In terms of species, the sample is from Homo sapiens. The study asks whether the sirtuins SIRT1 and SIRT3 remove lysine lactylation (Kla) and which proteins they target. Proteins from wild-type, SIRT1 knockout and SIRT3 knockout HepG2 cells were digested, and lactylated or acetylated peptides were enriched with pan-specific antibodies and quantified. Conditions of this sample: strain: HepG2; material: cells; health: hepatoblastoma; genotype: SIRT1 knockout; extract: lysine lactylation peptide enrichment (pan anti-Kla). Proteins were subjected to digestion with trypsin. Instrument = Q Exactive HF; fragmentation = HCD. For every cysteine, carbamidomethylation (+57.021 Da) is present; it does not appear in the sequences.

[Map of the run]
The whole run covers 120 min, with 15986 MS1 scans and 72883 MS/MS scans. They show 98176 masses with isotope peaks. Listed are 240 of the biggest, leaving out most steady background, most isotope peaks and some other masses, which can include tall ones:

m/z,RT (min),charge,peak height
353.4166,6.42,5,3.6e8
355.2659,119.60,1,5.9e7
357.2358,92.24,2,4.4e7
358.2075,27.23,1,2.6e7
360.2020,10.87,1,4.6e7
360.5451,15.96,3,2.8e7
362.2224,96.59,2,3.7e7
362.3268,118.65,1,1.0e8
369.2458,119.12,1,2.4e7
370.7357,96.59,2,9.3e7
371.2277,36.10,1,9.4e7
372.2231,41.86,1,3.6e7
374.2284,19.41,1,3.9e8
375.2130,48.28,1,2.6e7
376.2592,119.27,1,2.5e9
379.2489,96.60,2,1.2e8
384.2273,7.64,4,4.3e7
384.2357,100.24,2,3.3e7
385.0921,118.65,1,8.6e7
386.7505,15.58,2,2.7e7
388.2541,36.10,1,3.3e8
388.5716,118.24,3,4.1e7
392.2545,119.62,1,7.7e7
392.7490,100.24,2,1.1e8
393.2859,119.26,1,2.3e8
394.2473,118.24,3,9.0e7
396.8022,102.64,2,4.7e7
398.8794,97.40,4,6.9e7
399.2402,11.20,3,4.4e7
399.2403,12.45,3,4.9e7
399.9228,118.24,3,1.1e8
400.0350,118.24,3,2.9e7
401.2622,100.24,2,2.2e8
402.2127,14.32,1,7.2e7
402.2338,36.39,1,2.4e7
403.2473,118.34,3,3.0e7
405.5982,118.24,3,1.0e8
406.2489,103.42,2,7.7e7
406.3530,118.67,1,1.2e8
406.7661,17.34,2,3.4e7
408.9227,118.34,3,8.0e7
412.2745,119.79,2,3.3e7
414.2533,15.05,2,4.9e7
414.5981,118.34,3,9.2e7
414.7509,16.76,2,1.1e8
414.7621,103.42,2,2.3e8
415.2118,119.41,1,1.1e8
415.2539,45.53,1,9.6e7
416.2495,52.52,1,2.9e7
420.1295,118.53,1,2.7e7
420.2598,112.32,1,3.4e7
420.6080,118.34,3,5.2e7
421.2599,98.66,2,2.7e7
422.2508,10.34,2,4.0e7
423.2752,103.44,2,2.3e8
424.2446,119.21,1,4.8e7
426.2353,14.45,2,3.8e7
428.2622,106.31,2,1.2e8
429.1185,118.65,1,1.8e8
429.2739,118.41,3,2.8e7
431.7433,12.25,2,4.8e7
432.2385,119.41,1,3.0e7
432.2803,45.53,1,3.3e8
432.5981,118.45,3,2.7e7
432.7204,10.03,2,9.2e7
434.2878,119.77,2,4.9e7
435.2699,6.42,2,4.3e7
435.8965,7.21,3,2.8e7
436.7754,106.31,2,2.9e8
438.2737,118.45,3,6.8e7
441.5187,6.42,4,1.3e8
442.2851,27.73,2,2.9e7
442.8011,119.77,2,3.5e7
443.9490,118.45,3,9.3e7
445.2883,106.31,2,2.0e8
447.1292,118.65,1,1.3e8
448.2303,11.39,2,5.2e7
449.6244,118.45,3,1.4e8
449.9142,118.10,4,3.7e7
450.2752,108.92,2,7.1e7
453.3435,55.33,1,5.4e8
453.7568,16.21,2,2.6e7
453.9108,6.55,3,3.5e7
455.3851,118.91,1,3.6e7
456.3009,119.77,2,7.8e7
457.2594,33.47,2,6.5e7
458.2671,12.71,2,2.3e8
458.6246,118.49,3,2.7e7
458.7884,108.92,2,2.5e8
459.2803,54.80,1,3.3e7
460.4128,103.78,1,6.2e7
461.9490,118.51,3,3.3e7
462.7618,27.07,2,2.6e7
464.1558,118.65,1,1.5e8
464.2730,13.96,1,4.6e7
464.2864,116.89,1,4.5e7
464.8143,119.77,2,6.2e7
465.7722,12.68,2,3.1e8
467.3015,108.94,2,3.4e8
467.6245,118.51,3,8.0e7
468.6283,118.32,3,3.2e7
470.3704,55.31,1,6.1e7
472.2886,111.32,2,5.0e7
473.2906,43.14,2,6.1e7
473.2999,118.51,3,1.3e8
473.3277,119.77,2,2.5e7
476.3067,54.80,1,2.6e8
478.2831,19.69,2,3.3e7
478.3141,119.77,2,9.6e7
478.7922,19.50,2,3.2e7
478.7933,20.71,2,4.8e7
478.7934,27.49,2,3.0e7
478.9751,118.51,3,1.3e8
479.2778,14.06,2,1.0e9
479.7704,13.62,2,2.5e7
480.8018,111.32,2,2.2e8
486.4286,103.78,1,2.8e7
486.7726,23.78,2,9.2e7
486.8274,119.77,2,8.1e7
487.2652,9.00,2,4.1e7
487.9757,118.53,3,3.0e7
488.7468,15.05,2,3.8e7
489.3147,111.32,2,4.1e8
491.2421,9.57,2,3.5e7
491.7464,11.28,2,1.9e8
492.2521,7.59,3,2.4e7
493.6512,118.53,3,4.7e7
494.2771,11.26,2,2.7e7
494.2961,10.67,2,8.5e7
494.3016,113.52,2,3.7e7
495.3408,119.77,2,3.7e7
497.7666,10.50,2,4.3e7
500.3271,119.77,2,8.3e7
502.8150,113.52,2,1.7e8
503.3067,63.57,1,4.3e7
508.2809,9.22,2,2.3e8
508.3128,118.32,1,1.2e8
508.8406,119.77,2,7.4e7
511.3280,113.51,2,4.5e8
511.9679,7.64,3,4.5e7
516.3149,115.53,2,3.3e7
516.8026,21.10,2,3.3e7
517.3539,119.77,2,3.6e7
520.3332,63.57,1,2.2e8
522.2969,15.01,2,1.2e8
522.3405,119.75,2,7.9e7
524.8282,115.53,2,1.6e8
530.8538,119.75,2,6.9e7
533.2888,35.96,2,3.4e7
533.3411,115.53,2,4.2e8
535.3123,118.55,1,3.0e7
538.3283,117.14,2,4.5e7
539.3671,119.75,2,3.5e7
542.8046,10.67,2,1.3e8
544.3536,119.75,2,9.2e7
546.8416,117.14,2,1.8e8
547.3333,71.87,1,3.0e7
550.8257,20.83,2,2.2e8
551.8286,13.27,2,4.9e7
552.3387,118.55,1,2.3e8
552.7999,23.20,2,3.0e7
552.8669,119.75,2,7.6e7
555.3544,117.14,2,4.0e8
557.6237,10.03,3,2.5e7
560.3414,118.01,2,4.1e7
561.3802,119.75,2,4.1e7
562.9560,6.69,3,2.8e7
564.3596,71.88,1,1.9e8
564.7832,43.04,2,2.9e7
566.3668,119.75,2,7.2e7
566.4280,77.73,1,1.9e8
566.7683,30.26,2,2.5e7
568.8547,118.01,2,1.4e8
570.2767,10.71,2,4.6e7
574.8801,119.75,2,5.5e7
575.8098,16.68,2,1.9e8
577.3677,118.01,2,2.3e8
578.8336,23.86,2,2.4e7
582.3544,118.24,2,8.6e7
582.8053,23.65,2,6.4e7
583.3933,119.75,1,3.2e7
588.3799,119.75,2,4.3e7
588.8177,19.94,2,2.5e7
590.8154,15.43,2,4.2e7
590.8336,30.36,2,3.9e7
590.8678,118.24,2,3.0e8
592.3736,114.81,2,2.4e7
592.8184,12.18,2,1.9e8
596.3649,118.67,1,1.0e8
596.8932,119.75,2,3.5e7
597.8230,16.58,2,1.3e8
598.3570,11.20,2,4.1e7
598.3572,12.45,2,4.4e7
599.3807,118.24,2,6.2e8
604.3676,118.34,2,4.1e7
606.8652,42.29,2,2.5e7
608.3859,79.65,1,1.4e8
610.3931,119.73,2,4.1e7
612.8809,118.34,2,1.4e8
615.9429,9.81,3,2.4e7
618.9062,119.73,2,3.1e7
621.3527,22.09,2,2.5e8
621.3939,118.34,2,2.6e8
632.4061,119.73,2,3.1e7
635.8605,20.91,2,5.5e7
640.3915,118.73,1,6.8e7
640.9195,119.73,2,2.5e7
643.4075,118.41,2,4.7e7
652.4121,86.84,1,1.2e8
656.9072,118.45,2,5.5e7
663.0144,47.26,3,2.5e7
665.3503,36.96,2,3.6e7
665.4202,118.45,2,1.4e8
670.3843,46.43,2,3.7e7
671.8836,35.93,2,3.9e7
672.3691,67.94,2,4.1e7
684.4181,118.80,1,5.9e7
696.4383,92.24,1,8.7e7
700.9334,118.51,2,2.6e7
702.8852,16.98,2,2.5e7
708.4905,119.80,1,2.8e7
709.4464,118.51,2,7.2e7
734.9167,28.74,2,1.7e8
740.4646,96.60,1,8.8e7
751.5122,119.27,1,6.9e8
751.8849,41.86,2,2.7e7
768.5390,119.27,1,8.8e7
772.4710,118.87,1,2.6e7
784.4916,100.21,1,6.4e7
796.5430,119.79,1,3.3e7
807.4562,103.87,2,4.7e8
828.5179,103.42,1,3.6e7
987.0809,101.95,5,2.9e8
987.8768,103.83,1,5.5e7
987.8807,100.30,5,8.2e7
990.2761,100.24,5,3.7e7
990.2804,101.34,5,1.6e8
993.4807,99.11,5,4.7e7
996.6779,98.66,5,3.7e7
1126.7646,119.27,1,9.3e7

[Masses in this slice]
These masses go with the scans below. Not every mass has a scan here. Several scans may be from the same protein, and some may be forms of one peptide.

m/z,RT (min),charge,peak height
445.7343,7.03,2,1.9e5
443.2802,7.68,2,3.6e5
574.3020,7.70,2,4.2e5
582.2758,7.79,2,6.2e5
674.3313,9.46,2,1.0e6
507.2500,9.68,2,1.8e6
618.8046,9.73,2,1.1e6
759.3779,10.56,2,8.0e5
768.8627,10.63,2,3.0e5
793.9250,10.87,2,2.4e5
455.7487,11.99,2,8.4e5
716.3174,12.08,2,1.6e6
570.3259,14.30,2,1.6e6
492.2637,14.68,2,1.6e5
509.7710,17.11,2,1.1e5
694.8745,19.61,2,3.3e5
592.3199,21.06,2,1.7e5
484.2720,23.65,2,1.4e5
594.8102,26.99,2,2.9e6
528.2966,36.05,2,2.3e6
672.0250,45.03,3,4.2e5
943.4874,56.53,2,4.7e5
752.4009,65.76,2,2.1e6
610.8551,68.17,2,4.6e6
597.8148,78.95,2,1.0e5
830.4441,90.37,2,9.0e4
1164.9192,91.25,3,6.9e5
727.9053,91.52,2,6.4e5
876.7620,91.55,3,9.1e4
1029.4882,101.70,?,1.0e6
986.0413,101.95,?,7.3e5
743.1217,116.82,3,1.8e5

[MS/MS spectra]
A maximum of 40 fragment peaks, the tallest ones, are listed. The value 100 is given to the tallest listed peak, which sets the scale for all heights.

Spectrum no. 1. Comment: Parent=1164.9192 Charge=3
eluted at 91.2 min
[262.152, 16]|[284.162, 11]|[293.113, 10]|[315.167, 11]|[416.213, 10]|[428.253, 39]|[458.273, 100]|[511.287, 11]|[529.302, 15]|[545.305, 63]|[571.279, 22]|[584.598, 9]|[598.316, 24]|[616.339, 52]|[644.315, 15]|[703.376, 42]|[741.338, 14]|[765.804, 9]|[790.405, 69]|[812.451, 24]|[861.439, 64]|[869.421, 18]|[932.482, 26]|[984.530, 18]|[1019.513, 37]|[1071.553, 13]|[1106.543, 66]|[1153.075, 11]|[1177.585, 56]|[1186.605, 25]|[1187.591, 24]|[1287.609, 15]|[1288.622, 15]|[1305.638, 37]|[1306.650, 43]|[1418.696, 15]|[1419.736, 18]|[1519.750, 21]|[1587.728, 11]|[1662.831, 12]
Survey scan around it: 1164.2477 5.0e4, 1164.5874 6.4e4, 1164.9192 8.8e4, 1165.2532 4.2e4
What each peak is: y2+ = 262.152 | y4+ = 458.273 | y5+ = 545.305 | y7+ = 703.376 | y8+ = 790.405 | y9+ = 861.439 | y10+ = 932.482 | y11+ = 1019.513 | y12+ = 1106.543 | y13+ = 1177.585 | y14+ = 1305.638 | y16+ = 1519.750 | y25++ = 1153.075 | b3+ = 428.253 | b4+ = 529.302 | b5+ = 616.339 | b7+ = 812.451 | b9+ = 984.530 | b10+ = 1071.553 | b11+ = 1186.605 | y14-NH3+ = 1288.622 | y14-H2O++ = 644.315 | b4-H2O+ = 511.287 | b5-H2O+ = 598.316 | b27-H2O++ = 1306.650 | internal SPV = 284.162 | internal NK[Lactyl] = 315.167 | internal NK[Lactyl]T = 416.213
Call: INK[Lactyl]TSPVTASDPAGPSYAAATLQASSAASSASPVSR picked at isotope +2
Assignment confidence: 90%
From: DNA repair protein XRCC1 (XRCC1, P18887)

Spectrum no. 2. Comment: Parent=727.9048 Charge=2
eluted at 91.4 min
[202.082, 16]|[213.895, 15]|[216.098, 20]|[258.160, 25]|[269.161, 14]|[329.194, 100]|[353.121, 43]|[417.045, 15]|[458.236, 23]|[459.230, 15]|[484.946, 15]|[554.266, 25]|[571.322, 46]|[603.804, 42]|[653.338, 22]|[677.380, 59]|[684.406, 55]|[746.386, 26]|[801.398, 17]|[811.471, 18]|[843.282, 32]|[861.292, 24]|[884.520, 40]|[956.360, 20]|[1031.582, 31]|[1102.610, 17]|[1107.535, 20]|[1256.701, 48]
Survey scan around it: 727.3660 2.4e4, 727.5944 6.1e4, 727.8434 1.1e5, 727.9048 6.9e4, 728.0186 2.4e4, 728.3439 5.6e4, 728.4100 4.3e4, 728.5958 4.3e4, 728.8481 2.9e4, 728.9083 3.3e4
What each peak is: y3+ = 329.194 | y4+ = 458.236 | y5+ = 571.322 | y6+ = 684.406 | y7+ = 884.520 | y8+ = 1031.582 | y11+ = 1256.701 | y12++ = 677.380
Call: TPGPAFK[Lactyl]ILEPGR
Assignment confidence: 90%
From: Splicing factor ESS-2 homolog (ESS2, Q96DF8)

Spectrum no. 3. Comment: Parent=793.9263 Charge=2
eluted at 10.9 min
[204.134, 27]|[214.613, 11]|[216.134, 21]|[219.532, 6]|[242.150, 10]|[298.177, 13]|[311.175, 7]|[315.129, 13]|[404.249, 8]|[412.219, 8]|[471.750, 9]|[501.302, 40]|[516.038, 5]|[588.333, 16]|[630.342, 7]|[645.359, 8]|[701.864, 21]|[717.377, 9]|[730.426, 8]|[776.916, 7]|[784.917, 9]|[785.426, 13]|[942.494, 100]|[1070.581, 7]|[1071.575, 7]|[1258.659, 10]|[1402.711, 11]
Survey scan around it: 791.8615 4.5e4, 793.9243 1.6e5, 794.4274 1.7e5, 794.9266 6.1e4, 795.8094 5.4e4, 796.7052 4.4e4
What each peak is: y2+ = 204.134 | y3+ = 404.249 | y4+ = 501.302 | y5+ = 588.333 | y6+ = 717.377 | y8+ = 942.494 | y8++ = 471.750 | y9+ = 1070.581 | y11+ = 1258.659 | y13+ = 1402.711 | y13++ = 701.864 | b3+ = 242.150 | b7+ = 645.359 | b4-H2O+ = 311.175 | b5-H2O+ = 412.219 | p-H2O++ = 784.917 | internal SK = 216.134 | internal PK[Lactyl] = 298.177 | p-H2O++ isotope = 785.426
Call: AIGSTSKPQESPK[Lactyl]GK
Assignment confidence: 75%
Also possible: something else - 25%
From: DNA repair protein XRCC1 (XRCC1, P18887), if the peptide is right

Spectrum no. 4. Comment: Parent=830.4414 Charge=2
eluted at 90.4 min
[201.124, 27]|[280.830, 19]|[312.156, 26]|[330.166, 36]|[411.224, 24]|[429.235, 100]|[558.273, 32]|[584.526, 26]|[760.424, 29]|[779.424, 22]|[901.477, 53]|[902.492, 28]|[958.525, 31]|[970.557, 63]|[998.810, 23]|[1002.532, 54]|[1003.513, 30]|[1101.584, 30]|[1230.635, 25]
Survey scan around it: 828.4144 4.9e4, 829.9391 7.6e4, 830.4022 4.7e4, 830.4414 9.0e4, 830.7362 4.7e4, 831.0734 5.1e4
What each peak is: y8+ = 901.477 | y9+ = 1002.532 | y10+ = 1101.584 | y11+ = 1230.635 | b3+ = 429.235 | b4+ = 558.273 | b3-H2O+ = 411.224 | a2+ = 201.124 | internal K[Lactyl]E-H2O = 312.156 | internal K[Lactyl]E = 330.166
Call: DLK[Lactyl]EVTPEGLQMVK picked at isotope +1
Assignment confidence: 40%
Also possible: something else - 60%
From: Bifunctional phosphoribosylaminoimidazole carboxylase/phosphoribosylaminoimidazole succinocarboxamide synthetase (PAICS, P22234), if the peptide is right

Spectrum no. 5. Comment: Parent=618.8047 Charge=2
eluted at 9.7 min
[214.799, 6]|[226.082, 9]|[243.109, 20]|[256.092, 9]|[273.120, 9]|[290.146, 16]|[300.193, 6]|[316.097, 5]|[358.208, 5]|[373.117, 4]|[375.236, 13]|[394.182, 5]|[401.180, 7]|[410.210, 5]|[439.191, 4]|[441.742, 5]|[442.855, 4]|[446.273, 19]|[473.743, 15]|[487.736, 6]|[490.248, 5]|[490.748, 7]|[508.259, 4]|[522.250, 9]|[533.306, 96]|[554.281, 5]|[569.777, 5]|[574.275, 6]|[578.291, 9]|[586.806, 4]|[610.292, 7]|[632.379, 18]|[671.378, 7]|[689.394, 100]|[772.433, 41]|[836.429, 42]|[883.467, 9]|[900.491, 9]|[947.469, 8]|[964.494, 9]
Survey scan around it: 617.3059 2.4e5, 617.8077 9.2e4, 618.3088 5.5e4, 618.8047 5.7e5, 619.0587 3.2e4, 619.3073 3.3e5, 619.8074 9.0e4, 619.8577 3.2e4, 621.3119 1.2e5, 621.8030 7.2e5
What each peak is: y2+ = 375.236 | y3+ = 446.273 | y4+ = 533.306 | y5+ = 632.379 | y6+ = 689.394 | y7+ = 836.429 | y8+ = 964.494 | b3+ = 273.120 | b4+ = 401.180 | y2-NH3+ = 358.208 | y6-H2O+ = 671.378 | y7-CH4SO+ = 772.433 | y7-NH3++ = 410.210 | y8-CH4SO+ = 900.491 | y8-NH3+ = 947.469 | y8-H2O++ = 473.743 | b3-NH3+ = 256.092 | p-CH4SO++ = 586.806 | p-NH3++ = 610.292 | internal NQ = 243.109
Call: SANQM[Oxidation]GVSAK[Lactyl]R
Assignment confidence: 90%
From: Mediator of RNA polymerase II transcription subunit 27 (MED27, Q6P2C8)

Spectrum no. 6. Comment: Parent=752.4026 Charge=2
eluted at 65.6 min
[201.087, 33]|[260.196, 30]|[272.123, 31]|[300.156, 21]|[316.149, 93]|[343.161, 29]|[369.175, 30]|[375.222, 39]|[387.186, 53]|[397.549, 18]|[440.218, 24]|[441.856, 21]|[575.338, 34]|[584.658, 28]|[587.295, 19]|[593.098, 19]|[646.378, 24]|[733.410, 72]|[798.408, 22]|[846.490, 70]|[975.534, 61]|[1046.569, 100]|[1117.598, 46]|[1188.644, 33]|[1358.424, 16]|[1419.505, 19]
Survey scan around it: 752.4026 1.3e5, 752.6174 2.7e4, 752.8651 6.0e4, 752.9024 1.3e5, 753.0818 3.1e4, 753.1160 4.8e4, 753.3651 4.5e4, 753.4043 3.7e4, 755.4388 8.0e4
What each peak is: y2+ = 260.196 | y3+ = 375.222 | y4+ = 575.338 | y5+ = 646.378 | y6+ = 733.410 | y7+ = 846.490 | y8+ = 975.534 | y9+ = 1046.569 | y10+ = 1117.598 | y11+ = 1188.644 | b3+ = 316.149 | b4+ = 387.186 | b4-H2O+ = 369.175 | b5-H2O+ = 440.218 | internal EA = 201.087 | internal EAA = 272.123 | internal VEA = 300.156 | internal EAAA = 343.161
Call: SVEAAAELSAK[Lactyl]DLK
Assignment confidence: 75%
Also possible: something else - 25%
From: Parathymosin (PTMS, P20962), if the peptide is right

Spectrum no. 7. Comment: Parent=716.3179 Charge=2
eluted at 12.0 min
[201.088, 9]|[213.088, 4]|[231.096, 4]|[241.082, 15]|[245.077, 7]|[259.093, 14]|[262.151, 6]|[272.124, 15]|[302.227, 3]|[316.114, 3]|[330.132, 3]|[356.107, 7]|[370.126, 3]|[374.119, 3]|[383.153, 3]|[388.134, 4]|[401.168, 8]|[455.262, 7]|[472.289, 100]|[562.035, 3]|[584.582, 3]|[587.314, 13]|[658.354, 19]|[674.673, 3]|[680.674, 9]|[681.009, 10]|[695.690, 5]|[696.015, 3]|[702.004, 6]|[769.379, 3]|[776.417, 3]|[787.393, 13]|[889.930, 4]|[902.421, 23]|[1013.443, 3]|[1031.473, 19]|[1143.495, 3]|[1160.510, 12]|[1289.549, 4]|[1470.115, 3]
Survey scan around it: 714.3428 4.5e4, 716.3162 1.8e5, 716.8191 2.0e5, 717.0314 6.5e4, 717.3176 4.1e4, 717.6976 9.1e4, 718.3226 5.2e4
What each peak is: y3+ = 472.289 | y4+ = 587.314 | y5+ = 658.354 | y6+ = 787.393 | y7+ = 902.421 | y8+ = 1031.473 | y9+ = 1160.510 | y10+ = 1289.549 | b3+ = 272.124 | b4+ = 401.168 | y3-NH3+ = 455.262 | y6-H2O+ = 769.379 | y8-H2O+ = 1013.443 | y9-NH3+ = 1143.495 | b4-H2O+ = 383.153 | internal AE = 201.088 | internal DP = 213.088 | internal EE-CO = 231.096 | internal EE-H2O = 241.082 | internal ED = 245.077 | internal EE = 259.093 | internal DEA = 316.114 | internal AEE = 330.132 | internal EED-H2O = 356.107 | internal EEE-H2O = 370.126 | internal EED = 374.119 | internal EEE = 388.134
Call: AAEEEDEADPK[Lactyl]R
Assignment confidence: 75%
Also possible: something else - 25%
From: Parathymosin (PTMS, P20962), if the peptide is right

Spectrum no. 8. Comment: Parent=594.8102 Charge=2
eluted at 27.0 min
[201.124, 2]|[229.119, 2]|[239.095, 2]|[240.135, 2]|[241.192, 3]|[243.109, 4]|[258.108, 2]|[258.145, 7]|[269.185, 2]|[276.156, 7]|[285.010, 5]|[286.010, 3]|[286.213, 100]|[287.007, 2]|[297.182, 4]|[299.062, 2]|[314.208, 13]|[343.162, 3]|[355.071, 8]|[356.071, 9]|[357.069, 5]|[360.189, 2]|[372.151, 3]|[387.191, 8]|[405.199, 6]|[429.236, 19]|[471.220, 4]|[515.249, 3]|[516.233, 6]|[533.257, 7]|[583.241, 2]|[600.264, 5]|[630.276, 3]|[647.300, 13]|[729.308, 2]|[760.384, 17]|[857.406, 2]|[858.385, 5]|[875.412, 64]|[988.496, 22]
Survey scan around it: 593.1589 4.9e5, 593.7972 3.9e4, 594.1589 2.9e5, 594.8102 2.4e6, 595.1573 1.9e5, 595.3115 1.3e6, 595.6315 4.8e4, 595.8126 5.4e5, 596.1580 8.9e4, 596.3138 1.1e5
What each peak is: y2+ = 276.156 | y3+ = 405.199 | y4+ = 533.257 | y5+ = 647.300 | y6+ = 760.384 | y7+ = 875.412 | y8+ = 988.496 | b2+ = 314.208 | b3+ = 429.236 | y2-H2O+ = 258.145 | y3-H2O+ = 387.191 | y4-H2O+ = 515.249 | y4-NH3+ = 516.233 | y5-NH3+ = 630.276 | y7-H2O+ = 857.406 | y7-NH3+ = 858.385 | b2-NH3+ = 297.182 | a2+ = 286.213 | internal LD-CO = 201.124 | internal LD = 229.119 | internal NQ = 243.109 | internal QE = 258.108 | internal DLN = 343.162 | internal NQE = 372.151 | internal DLNQ = 471.220
Call: K[Lactyl]LDLNQEEK
Assignment confidence: 75%
Also possible: something else - 25%
From: DNA repair protein XRCC1 (XRCC1, P18887), if the peptide is right

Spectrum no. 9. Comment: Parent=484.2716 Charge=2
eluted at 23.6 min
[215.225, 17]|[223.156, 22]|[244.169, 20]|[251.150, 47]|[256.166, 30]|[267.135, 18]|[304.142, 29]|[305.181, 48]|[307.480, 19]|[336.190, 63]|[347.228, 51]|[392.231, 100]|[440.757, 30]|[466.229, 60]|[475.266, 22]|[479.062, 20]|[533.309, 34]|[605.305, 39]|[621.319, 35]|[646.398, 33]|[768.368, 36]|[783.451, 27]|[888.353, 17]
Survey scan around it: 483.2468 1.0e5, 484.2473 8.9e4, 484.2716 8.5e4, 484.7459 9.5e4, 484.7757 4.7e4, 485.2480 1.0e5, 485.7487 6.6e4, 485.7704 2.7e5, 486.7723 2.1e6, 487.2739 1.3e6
What each peak is: y2+ = 347.228 | y3+ = 533.309 | y4+ = 646.398 | y5+ = 783.451 | y5++ = 392.231 | y6++ = 440.757 | b5+ = 621.319 | b3-H2O+ = 304.142 | p-H2O++ = 475.266 | internal HL-CO = 223.156 | internal HL = 251.150
Call: SPHLWK[Lactyl]K
Assignment confidence: 85%
Also possible: SPHLWKK[Lactyl] - 5%
Localization is not certain.
From: Tyrosine-protein kinase ABL1 (ABL1, P00519)

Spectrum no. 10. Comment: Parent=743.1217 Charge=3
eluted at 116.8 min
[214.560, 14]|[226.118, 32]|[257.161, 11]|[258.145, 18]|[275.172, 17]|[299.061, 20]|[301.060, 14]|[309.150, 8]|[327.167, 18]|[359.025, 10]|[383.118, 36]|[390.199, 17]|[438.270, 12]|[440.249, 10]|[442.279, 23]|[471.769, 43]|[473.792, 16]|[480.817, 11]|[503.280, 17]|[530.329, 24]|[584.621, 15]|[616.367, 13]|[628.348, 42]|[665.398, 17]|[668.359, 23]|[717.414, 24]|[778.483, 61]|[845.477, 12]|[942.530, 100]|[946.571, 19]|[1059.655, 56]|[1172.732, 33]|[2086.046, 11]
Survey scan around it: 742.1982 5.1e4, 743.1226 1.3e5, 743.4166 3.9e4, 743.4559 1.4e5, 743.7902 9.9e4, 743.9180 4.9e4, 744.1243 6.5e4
What each peak is: y2+ = 275.172 | y3+ = 390.199 | y4+ = 503.280 | y5+ = 616.367 | y6+ = 717.414 | y7+ = 845.477 | y8+ = 942.530 | y8++ = 471.769 | b5+ = 665.398 | b6+ = 778.483 | b7++ = 438.270 | b9+ = 1059.655 | b9++ = 530.329 | b10+ = 1172.732 | y2-H2O+ = 257.161 | y2-NH3+ = 258.145 | internal PQ = 226.118 | internal PQT = 327.167 | internal LPQT = 440.249 | internal PQTLLD = 668.359
Call: LLK[Lactyl]THLPLALLPQTLLDQK
Assignment confidence: 85%
Also possible: something else - 15%
From: Sulfotransferase 1A1 (SULT1A1, P50225) (or a close relative)

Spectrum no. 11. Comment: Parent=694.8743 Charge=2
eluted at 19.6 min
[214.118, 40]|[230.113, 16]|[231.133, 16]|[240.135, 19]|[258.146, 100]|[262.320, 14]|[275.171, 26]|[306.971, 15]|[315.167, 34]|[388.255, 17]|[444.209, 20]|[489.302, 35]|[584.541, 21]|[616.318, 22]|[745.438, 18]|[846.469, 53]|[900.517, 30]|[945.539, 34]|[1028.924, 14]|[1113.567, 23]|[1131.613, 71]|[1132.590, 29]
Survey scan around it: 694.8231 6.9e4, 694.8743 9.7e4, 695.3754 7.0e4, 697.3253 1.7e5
What each peak is: y2+ = 275.171 | y3+ = 388.255 | y4+ = 489.302 | y7+ = 846.469 | y8+ = 945.539 | y10+ = 1131.613 | b2+ = 258.146 | b3+ = 315.167 | b4+ = 444.209 | b2-H2O+ = 240.135 | internal TQ = 230.113
Call: GK[Lactyl]GEVTQQTIQK
Assignment confidence: 75%
Also possible: something else - 25%
From: Calcium-responsive transactivator (SS18L1, O75177), if the peptide is right

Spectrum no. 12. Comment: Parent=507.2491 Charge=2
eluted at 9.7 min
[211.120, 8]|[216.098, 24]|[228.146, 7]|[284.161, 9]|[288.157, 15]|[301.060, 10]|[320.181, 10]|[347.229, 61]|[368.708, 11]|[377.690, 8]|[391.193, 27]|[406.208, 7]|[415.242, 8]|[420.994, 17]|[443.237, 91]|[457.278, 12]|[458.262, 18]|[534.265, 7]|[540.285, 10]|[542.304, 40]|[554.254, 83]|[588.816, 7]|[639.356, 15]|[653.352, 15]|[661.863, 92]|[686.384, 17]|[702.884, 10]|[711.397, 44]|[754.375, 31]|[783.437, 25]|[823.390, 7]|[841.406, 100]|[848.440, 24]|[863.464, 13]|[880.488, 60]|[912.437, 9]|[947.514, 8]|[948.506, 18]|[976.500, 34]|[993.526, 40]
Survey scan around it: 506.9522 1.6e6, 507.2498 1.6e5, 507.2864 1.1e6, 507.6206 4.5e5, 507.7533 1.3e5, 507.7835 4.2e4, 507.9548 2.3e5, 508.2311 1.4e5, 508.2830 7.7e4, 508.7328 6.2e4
What each peak is: y3+ = 391.193 | y4+ = 554.254 | y5+ = 754.375 | y5++ = 377.690 | y6+ = 841.406 | y7+ = 912.437 | y6-H2O+ = 823.390
Call: TASK[Lactyl]YTDR
Assignment confidence: 90%
From: Splicing factor ESS-2 homolog (ESS2, Q96DF8)

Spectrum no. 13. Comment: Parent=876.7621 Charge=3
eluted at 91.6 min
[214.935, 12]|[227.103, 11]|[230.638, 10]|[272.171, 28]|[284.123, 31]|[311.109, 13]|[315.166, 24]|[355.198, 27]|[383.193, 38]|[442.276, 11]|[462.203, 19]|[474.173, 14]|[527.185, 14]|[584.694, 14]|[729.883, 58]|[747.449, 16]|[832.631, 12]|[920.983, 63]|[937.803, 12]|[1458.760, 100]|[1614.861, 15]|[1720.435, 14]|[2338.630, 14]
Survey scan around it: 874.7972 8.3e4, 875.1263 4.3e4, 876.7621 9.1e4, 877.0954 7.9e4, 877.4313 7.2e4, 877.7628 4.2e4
What each peak is: y2+ = 272.171 | y5+ = 747.449 | y11+ = 1458.760 | y11++ = 729.883 | y13+ = 1614.861 | y15++ = 920.983 | b3+ = 315.166 | b4+ = 462.203 | internal PE = 227.103 | internal PEG = 284.123 | internal M[Oxidation]Y = 311.109 | internal PEGV = 383.193 | internal M[Oxidation]YY = 474.173
Call: NSLM[Oxidation]YYPEGVPDEEQLFK[Lactyl]KPR
Assignment confidence: 25%
Also possible: NSLM[Oxidation]YYPEGVPDEEQLFKK[Lactyl]PR - 15%; something else - 60%
Localization is not certain.
From: Splicing factor ESS-2 homolog (ESS2, Q96DF8), if the peptide is right

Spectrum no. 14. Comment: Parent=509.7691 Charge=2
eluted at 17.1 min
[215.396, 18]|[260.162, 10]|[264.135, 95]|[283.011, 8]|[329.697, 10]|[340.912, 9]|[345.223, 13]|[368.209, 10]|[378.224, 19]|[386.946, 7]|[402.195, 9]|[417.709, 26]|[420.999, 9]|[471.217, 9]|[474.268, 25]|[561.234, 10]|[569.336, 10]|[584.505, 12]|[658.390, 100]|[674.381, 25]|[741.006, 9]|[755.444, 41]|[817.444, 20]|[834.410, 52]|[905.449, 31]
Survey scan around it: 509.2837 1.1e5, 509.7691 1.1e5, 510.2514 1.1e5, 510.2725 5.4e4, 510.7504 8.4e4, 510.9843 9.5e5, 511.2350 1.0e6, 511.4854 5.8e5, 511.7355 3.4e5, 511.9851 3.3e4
What each peak is: y3+ = 345.223 | y4+ = 474.268 | y5+ = 674.381 | y6+ = 834.410 | y6++ = 417.709 | y7+ = 905.449 | b4-H2O++ = 264.135 | internal ACK[Lactyl]E = 561.234
Call: LACK[Lactyl]EAVR
Assignment confidence: 90%
From: T-complex protein 1 subunit alpha (TCP1, P17987)

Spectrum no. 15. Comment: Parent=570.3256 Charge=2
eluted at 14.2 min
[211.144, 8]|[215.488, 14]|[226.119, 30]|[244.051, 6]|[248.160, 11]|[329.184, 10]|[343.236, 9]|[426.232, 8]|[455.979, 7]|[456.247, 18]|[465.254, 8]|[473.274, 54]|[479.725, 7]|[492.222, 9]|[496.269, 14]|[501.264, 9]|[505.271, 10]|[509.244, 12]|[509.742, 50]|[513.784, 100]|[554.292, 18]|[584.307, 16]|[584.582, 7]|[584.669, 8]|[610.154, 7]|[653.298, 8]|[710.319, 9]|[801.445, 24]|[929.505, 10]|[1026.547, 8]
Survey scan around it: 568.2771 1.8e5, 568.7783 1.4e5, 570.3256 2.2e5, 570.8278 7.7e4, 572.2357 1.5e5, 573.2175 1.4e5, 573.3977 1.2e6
What each peak is: y2+ = 248.160 | y4+ = 473.274 | y6+ = 801.445 | y7+ = 929.505 | y7++ = 465.254 | y8+ = 1026.547 | y8++ = 513.784 | b2+ = 211.144 | y4-NH3+ = 456.247 | y5-NH3+ = 584.307 | y8-NH3++ = 505.271 | internal PQ = 226.119 | internal QK[Lactyl] = 329.184 | internal PQK[Lactyl] = 426.232 | internal PQK[Lactyl]Q = 554.292
Call: LPQK[Lactyl]QPQTK
Assignment confidence: 90%
From: DNA repair protein XRCC1 (XRCC1, P18887)

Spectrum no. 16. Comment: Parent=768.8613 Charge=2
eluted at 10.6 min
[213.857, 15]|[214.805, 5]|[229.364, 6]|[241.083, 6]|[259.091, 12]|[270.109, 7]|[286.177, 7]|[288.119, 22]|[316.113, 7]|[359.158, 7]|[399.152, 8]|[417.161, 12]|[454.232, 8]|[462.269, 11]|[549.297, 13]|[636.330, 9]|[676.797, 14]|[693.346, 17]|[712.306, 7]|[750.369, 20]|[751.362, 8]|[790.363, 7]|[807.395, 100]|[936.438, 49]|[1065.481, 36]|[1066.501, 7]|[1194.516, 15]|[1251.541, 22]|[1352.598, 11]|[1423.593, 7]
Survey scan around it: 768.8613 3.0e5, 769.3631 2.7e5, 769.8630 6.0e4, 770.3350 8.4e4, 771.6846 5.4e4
What each peak is: y3+ = 462.269 | y4+ = 549.297 | y5+ = 636.330 | y6+ = 693.346 | y7+ = 750.369 | y8+ = 807.395 | y9+ = 936.438 | y10+ = 1065.481 | y11+ = 1194.516 | y12+ = 1251.541 | y13+ = 1352.598 | y13++ = 676.797 | y14++ = 712.306 | b3+ = 286.177 | y8-NH3+ = 790.363 | b5-H2O+ = 454.232 | internal EE-H2O = 241.083 | internal EE = 259.091 | internal TGE-H2O = 270.109 | internal TGE = 288.119 | internal GEE = 316.113 | internal ATGE = 359.158 | internal TGEE = 417.161
Call: LATGEEEGGGSSSK[Lactyl]R
Assignment confidence: 90%
From: Tyrosine-protein kinase ABL1 (ABL1, P00519)

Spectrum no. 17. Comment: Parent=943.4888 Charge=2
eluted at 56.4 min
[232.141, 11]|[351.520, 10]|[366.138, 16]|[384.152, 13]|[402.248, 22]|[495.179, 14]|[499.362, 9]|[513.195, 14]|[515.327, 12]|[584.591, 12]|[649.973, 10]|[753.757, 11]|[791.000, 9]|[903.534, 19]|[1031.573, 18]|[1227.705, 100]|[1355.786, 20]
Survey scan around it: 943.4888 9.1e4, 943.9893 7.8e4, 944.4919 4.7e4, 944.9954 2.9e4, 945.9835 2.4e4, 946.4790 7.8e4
What each peak is: y2+ = 232.141 | y4+ = 402.248 | y5+ = 515.327 | y8+ = 903.534 | y9+ = 1031.573 | y11+ = 1227.705 | y12+ = 1355.786 | b4-H2O+ = 384.152 | b5-H2O+ = 513.195
Call: EGNTEQPVQTSK[Lactyl]IGLGR
Assignment confidence: 40%
Also possible: something else - 60%
From: Isoform 2 of REST corepressor 3 (RCOR3, Q9P2K3-2) (or a close relative), if the peptide is right

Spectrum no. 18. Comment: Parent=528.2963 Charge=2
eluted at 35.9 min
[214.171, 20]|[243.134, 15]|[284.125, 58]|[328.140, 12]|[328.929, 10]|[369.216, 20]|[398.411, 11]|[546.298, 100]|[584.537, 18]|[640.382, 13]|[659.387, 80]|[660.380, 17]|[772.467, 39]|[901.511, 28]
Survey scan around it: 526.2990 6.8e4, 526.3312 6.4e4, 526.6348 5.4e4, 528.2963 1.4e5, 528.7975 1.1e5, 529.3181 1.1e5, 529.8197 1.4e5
What each peak is: y4+ = 546.298 | y5+ = 659.387 | y6+ = 772.467 | y7+ = 901.511 | b3+ = 284.125 | internal EL = 243.134
Call: GPELLGK[Lactyl]NR
Assignment confidence: 85%
Also possible: something else - 15%
From: Isoform 2 of REST corepressor 3 (RCOR3, Q9P2K3-2) (or a close relative)

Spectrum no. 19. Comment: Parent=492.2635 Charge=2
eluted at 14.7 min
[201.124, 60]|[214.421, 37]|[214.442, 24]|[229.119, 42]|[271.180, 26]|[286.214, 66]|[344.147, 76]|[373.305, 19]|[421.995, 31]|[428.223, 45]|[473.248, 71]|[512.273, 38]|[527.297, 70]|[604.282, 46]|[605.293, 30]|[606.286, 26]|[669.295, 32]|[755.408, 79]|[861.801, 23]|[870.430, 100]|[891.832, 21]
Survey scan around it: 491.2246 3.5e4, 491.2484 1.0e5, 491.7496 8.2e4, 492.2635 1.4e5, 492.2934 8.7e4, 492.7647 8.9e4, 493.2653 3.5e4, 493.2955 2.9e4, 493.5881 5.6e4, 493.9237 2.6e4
What each peak is: y4+ = 428.223 | y5+ = 527.297 | y7+ = 755.408 | y8+ = 870.430 | b2+ = 229.119 | b3+ = 344.147 | a2+ = 201.124
Call: IDDIVSGHK
Assignment confidence: 99%
From: T-complex protein 1 subunit gamma (CCT3, P49368)

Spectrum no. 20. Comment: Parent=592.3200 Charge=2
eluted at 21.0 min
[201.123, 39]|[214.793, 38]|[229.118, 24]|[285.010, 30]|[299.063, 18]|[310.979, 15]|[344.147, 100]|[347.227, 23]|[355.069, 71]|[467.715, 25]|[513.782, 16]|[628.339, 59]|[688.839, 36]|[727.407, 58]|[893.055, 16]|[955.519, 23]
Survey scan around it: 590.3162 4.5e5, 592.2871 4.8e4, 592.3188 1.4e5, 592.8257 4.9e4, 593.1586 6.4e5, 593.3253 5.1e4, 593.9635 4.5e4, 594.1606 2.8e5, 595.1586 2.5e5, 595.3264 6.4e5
Compared with scan 19, this peptide measures about 200.11 Da heavier. Recurring here: that scan's b2+ and b3+. Moved by the same mass: scan 19's y4+ to 628.339 (y5+ here), y5+ to 727.407 (y6+ here), y7+ to 955.519 (y8+ here).
What each peak is: y2+ = 347.227 | y5+ = 628.339 | y6+ = 727.407 | y8+ = 955.519 | b2+ = 229.118 | b3+ = 344.147 | a2+ = 201.123
Call: IDDIVSGHK[Lactyl]K
Assignment confidence: 75%
Also possible: something else - 25%
From: T-complex protein 1 subunit gamma (CCT3, P49368), if the peptide is right

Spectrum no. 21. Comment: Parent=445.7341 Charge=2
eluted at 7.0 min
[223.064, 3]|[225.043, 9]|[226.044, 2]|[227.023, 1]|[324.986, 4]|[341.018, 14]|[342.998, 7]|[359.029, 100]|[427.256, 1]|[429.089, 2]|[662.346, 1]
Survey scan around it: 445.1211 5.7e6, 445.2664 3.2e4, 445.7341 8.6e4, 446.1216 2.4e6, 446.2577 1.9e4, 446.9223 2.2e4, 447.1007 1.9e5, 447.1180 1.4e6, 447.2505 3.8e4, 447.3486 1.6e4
What each peak is: y5+ = 662.346
Call: VEEK[Lactyl]ASR
Assignment confidence: 35%
Also possible: something else - 65%
From: Parathymosin (PTMS, P20962), if the peptide is right

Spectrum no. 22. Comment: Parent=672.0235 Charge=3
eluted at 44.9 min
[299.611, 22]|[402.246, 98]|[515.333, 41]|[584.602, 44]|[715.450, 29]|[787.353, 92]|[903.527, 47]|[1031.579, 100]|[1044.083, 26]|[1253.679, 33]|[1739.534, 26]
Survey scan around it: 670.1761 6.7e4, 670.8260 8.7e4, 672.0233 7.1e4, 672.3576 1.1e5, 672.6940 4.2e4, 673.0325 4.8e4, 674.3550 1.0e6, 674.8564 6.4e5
What each peak is: y4+ = 402.246 | y5+ = 515.333 | y6+ = 715.450 | y8+ = 903.527 | y9+ = 1031.579 | b7+ = 787.353
Call: KEGNTEQPVQTSK[Lactyl]IGLGR
Assignment confidence: 40%
Also possible: something else - 60%
From: Isoform 2 of REST corepressor 3 (RCOR3, Q9P2K3-2) (or a close relative), if the peptide is right

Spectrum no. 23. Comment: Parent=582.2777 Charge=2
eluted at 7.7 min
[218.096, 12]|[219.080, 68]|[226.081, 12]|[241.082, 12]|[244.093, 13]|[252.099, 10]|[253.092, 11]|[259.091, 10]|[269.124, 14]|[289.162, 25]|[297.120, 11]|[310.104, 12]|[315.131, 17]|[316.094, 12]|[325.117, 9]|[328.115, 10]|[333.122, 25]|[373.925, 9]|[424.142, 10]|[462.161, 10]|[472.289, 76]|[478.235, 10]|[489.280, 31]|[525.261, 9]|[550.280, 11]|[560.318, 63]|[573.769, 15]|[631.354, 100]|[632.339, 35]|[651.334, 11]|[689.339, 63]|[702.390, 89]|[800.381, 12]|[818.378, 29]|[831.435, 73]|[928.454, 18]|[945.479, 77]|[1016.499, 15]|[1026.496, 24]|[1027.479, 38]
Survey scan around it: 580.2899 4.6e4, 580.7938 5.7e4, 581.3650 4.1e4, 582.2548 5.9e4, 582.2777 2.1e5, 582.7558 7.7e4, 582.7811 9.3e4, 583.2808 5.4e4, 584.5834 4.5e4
What each peak is: y2+ = 289.162 | y3+ = 489.280 | y4+ = 560.318 | y5+ = 631.354 | y6+ = 702.390 | y7+ = 831.435 | y8+ = 945.479 | y9+ = 1016.499 | b2+ = 219.080 | b3+ = 333.122 | b4+ = 462.161 | y8-NH3+ = 928.454 | b3-CH4SO+ = 269.124 | b3-NH3+ = 316.094 | p-CH4SO++ = 550.280 | p-NH3++ = 573.769 | internal NE-H2O = 226.081 | internal NE = 244.093 | internal ANE-H2O = 297.120 | internal ANE = 315.131
Call: M[Oxidation]ANEAAAK[Lactyl]NR
Assignment confidence: 90%
From: Splicing factor ESS-2 homolog (ESS2, Q96DF8)

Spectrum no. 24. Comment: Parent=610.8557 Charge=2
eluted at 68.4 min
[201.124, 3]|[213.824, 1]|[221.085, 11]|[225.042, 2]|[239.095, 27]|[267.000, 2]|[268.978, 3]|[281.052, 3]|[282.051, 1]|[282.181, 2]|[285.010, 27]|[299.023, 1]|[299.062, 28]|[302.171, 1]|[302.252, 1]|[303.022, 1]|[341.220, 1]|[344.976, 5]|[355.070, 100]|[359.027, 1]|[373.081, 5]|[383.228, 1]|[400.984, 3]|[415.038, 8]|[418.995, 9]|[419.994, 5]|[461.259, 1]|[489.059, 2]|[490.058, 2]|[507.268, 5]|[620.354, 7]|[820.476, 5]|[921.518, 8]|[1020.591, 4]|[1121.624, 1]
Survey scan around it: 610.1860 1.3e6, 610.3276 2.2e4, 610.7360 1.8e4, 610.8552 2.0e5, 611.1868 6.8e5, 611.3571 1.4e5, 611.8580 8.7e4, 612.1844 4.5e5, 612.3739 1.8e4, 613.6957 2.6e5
What each peak is: y4+ = 507.268 | y5+ = 620.354 | y6+ = 820.476 | y7+ = 921.518 | y7++ = 461.259 | y8+ = 1020.591 | y9+ = 1121.624 | b2+ = 201.124 | y5-NH3++ = 302.171 | b3-H2O+ = 282.181 | b4-H2O+ = 383.228
Call: VTVTK[Lactyl]LGQFR
Assignment confidence: 40%
Also possible: something else - 60%
From: DNA repair protein XRCC1 (XRCC1, P18887), if the peptide is right

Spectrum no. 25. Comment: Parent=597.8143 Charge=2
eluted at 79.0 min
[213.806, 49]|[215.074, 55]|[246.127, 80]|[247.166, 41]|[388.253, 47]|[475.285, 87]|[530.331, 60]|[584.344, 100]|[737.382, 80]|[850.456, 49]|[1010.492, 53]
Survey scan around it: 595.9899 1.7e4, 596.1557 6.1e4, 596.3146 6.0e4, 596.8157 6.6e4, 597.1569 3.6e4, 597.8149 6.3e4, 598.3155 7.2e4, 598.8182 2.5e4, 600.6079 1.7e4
What each peak is: y3+ = 388.253 | y4+ = 475.285 | y6+ = 737.382 | y7+ = 850.456 | y8+ = 1010.492
Call: IACLDFSLQK
Assignment confidence: 99%
From: T-complex protein 1 subunit alpha (TCP1, P17987)

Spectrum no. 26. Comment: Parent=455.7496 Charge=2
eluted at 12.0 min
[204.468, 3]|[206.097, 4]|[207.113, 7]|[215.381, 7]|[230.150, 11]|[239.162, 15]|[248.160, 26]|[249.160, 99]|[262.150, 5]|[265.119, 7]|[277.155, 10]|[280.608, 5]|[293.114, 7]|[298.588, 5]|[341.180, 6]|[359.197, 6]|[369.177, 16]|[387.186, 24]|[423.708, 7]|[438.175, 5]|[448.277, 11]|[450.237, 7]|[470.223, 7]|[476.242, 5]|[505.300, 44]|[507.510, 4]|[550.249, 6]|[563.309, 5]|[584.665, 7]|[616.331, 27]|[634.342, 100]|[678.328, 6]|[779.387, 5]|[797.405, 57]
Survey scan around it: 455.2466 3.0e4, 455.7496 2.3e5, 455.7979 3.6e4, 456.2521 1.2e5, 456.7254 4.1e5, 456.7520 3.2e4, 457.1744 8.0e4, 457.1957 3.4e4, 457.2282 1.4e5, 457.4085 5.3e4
What each peak is: y2+ = 248.160 | y3+ = 448.277 | y4+ = 505.300 | y5+ = 634.342 | y6+ = 797.405 | b2+ = 277.155 | y2-H2O+ = 230.150 | y5-H2O+ = 616.331 | y6-H2O+ = 779.387 | a2+ = 249.160 | internal YE-CO = 265.119 | internal YE = 293.114 | internal EGK[Lactyl]-H2O = 369.177 | internal EGK[Lactyl] = 387.186 | internal YEGK[Lactyl] = 550.249
Call: LYEGK[Lactyl]TK
Assignment confidence: 90%
From: Bifunctional phosphoribosylaminoimidazole carboxylase/phosphoribosylaminoimidazole succinocarboxamide synthetase (PAICS, P22234)

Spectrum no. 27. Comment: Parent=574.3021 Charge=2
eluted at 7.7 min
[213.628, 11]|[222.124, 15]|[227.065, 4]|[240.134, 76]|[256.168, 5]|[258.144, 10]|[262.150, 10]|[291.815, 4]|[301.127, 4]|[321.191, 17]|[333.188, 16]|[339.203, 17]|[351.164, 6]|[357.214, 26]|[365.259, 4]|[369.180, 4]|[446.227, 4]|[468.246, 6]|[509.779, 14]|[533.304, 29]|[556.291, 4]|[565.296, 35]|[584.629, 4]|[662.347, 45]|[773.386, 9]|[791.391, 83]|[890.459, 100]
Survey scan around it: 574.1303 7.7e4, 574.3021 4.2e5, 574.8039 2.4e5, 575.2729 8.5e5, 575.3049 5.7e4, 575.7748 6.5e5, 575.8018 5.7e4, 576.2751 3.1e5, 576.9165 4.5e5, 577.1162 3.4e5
What each peak is: y2+ = 262.150 | y3+ = 333.188 | y4+ = 533.304 | y5+ = 662.347 | y6+ = 791.391 | y7+ = 890.459 | y8++ = 509.779 | b2+ = 258.144 | b3+ = 357.214 | y6-H2O+ = 773.386 | b2-H2O+ = 240.134 | b3-H2O+ = 339.203 | b4-H2O+ = 468.246 | p-H2O++ = 565.296
Call: EKVEEK[Lactyl]ASR
Assignment confidence: 75%
Also possible: something else - 25%
From: Parathymosin (PTMS, P20962), if the peptide is right

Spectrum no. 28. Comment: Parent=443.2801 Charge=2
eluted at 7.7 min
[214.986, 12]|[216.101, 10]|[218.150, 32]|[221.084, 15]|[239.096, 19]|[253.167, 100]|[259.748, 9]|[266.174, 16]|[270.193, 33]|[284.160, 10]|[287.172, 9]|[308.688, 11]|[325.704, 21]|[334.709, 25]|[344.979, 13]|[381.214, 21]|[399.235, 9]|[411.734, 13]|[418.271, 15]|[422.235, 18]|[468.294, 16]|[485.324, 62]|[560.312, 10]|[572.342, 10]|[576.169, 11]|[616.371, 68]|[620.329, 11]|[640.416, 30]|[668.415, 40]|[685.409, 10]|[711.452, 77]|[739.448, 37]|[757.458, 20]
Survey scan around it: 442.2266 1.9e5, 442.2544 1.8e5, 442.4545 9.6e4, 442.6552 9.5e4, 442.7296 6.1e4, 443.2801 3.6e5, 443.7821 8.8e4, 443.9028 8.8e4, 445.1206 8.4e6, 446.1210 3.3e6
What each peak is: y2+ = 218.150 | y3+ = 418.271 | y5+ = 616.371 | y5++ = 308.688 | b2+ = 270.193 | b4+ = 468.294 | b5+ = 668.415 | b5++ = 334.709 | b6+ = 739.448 | b2-NH3+ = 253.167 | b5-H2O++ = 325.704 | a5+ = 640.416 | a6+ = 711.452
Call: LRPTK[Lactyl]AK
Assignment confidence: 90%
From: Lysine-specific demethylase 4B (KDM4B, O94953)

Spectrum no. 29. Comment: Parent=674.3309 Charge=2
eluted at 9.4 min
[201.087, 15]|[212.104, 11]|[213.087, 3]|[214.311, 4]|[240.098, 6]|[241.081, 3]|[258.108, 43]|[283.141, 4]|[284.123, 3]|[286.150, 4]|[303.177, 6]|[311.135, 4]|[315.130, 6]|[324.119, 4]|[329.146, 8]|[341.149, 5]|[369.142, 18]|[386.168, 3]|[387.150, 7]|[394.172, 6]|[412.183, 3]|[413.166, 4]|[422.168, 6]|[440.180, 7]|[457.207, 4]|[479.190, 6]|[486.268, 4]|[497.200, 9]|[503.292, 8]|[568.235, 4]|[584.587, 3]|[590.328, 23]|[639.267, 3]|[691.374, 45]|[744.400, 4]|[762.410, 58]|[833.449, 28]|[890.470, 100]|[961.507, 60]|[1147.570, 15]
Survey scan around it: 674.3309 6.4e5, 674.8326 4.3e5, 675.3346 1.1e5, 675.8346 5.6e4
What each peak is: y2+ = 303.177 | y3+ = 503.292 | y4+ = 590.328 | y5+ = 691.374 | y6+ = 762.410 | y7+ = 833.449 | y8+ = 890.470 | y9+ = 961.507 | y11+ = 1147.570 | b2+ = 201.087 | b3+ = 258.108 | b4+ = 387.150 | y2-NH3+ = 286.150 | y3-NH3+ = 486.268 | y6-H2O+ = 744.400 | b3-H2O+ = 240.098 | b4-H2O+ = 369.142 | b5-H2O+ = 440.180 | b6-H2O+ = 497.200 | b7-H2O+ = 568.235 | b8-H2O+ = 639.267 | internal GEAG = 315.130 | internal AGEA = 329.146
Call: EAGEAGAATSK[Lactyl]QR
Assignment confidence: 90%
From: Splicing factor ESS-2 homolog (ESS2, Q96DF8)

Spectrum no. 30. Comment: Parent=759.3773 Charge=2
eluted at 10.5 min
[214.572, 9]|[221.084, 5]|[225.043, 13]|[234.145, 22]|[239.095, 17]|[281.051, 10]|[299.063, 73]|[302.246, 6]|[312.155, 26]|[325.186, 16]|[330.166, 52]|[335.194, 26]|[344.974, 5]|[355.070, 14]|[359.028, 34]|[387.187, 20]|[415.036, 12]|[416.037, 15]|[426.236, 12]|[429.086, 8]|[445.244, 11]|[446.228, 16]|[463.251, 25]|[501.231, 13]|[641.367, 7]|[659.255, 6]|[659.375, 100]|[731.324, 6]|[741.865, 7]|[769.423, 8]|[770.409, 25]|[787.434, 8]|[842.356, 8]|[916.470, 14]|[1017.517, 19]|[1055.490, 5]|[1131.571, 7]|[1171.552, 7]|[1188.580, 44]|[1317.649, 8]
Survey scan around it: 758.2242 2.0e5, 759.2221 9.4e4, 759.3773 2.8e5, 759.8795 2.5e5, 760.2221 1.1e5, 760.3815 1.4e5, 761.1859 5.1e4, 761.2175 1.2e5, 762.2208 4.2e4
What each peak is: y2+ = 234.145 | y3+ = 335.194 | y4+ = 463.251 | y6+ = 659.375 | y7+ = 787.434 | y8+ = 916.470 | y9+ = 1017.517 | y10+ = 1131.571 | y11+ = 1188.580 | y12+ = 1317.649 | b2+ = 330.166 | b3+ = 387.187 | b4+ = 501.231 | b6+ = 731.324 | b9+ = 1055.490 | y4-H2O+ = 445.244 | y4-NH3+ = 446.228 | y6-H2O+ = 641.367 | y7-H2O+ = 769.423 | y7-NH3+ = 770.409 | y11-NH3+ = 1171.552 | b2-H2O+ = 312.155 | b7-NH3+ = 842.356 | internal QPV = 325.186 | internal PVQT = 426.236
Call: K[Lactyl]EGNTEQPVQTSK
Assignment confidence: 90%
From: Isoform 2 of REST corepressor 3 (RCOR3, Q9P2K3-2) (or a close relative)

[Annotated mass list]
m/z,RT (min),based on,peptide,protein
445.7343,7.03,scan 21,VEEK[Lactyl]ASR (only a guess),"PTMS, if the peptide is right"
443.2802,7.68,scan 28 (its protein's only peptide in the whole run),LRPTK[Lactyl]AK,KDM4B (rests on one peptide)
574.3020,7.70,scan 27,EKVEEK[Lactyl]ASR (uncertain),"PTMS, if the peptide is right"
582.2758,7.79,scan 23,M[Oxidation]ANEAAAK[Lactyl]NR,ESS2
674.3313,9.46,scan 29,EAGEAGAATSK[Lactyl]QR,ESS2
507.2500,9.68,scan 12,TASK[Lactyl]YTDR,ESS2
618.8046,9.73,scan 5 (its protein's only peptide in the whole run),SANQM[Oxidation]GVSAK[Lactyl]R,MED27 (rests on one peptide)
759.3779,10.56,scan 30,K[Lactyl]EGNTEQPVQTSK,RCOR3 (or a close relative)
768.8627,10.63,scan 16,LATGEEEGGGSSSK[Lactyl]R,ABL1
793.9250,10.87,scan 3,AIGSTSKPQESPK[Lactyl]GK (uncertain),"XRCC1, if the peptide is right"
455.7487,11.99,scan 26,LYEGK[Lactyl]TK,PAICS
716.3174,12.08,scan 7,AAEEEDEADPK[Lactyl]R (uncertain),"PTMS, if the peptide is right"
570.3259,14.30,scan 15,LPQK[Lactyl]QPQTK,XRCC1
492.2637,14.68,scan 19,IDDIVSGHK,CCT3
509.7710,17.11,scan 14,LACK[Lactyl]EAVR,TCP1
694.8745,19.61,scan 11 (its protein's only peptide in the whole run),GK[Lactyl]GEVTQQTIQK (uncertain),"SS18L1, if the peptide is right (rests on one peptide)"
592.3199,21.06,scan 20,IDDIVSGHK[Lactyl]K (uncertain),"CCT3, if the peptide is right"
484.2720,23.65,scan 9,SPHLWK[Lactyl]K (site uncertain),ABL1
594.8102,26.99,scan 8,K[Lactyl]LDLNQEEK (uncertain),"XRCC1, if the peptide is right"
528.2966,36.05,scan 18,GPELLGK[Lactyl]NR,RCOR3 (or a close relative)
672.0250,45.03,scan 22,KEGNTEQPVQTSK[Lactyl]IGLGR (only a guess),"RCOR3 (or a close relative), if the peptide is right"
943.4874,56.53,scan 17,EGNTEQPVQTSK[Lactyl]IGLGR (only a guess),"RCOR3 (or a close relative), if the peptide is right"
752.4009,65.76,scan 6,SVEAAAELSAK[Lactyl]DLK (uncertain),"PTMS, if the peptide is right"
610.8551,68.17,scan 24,VTVTK[Lactyl]LGQFR (only a guess),"XRCC1, if the peptide is right"
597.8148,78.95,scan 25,IACLDFSLQK,TCP1
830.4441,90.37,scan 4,DLK[Lactyl]EVTPEGLQMVK picked at isotope +1 (only a guess),"PAICS, if the peptide is right"
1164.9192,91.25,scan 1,INK[Lactyl]TSPVTASDPAGPSYAAATLQASSAASSASPVSR picked at isotope +2,XRCC1
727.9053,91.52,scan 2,TPGPAFK[Lactyl]ILEPGR,ESS2
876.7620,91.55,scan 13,NSLM[Oxidation]YYPEGVPDEEQLFK[Lactyl]KPR (only a guess),"ESS2, if the peptide is right"
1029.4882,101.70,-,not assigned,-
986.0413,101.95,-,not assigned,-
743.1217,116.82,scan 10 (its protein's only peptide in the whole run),LLK[Lactyl]THLPLALLPQTLLDQK,SULT1A1 (or a close relative) (rests on one peptide)

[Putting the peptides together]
- Scans 1 and 15: 2 peptides of DNA repair protein XRCC1 (XRCC1, P18887). These scans cover residues 195-230 and 428-436 of its 633 residues. Scans 3, 8 and 24 may belong here too.
- Scans 2, 12, 23 and 29: 4 peptides of Splicing factor ESS-2 homolog (ESS2, Q96DF8). These scans cover residues 24-36, 339-351, 359-368 and 405-412 of its 476 residues. Scan 13 may belong here too.
- Scans 9 and 16: 2 peptides of Tyrosine-protein kinase ABL1 (ABL1, P00519). These scans cover residues 683-689 and 698-712 of its 1130 residues.
- Scans 14 and 25: 2 peptides of T-complex protein 1 subunit alpha (TCP1, P17987). These scans cover residues 123-130 and 234-243 of its 556 residues.
- Scans 18 and 30: 2 peptides of Isoform 2 of REST corepressor 3 (RCOR3, Q9P2K3-2). These scans cover residues 8-16 and 239-251 of its 436 residues. Each could also come from a close relative. Scans 17 and 22 may belong here too.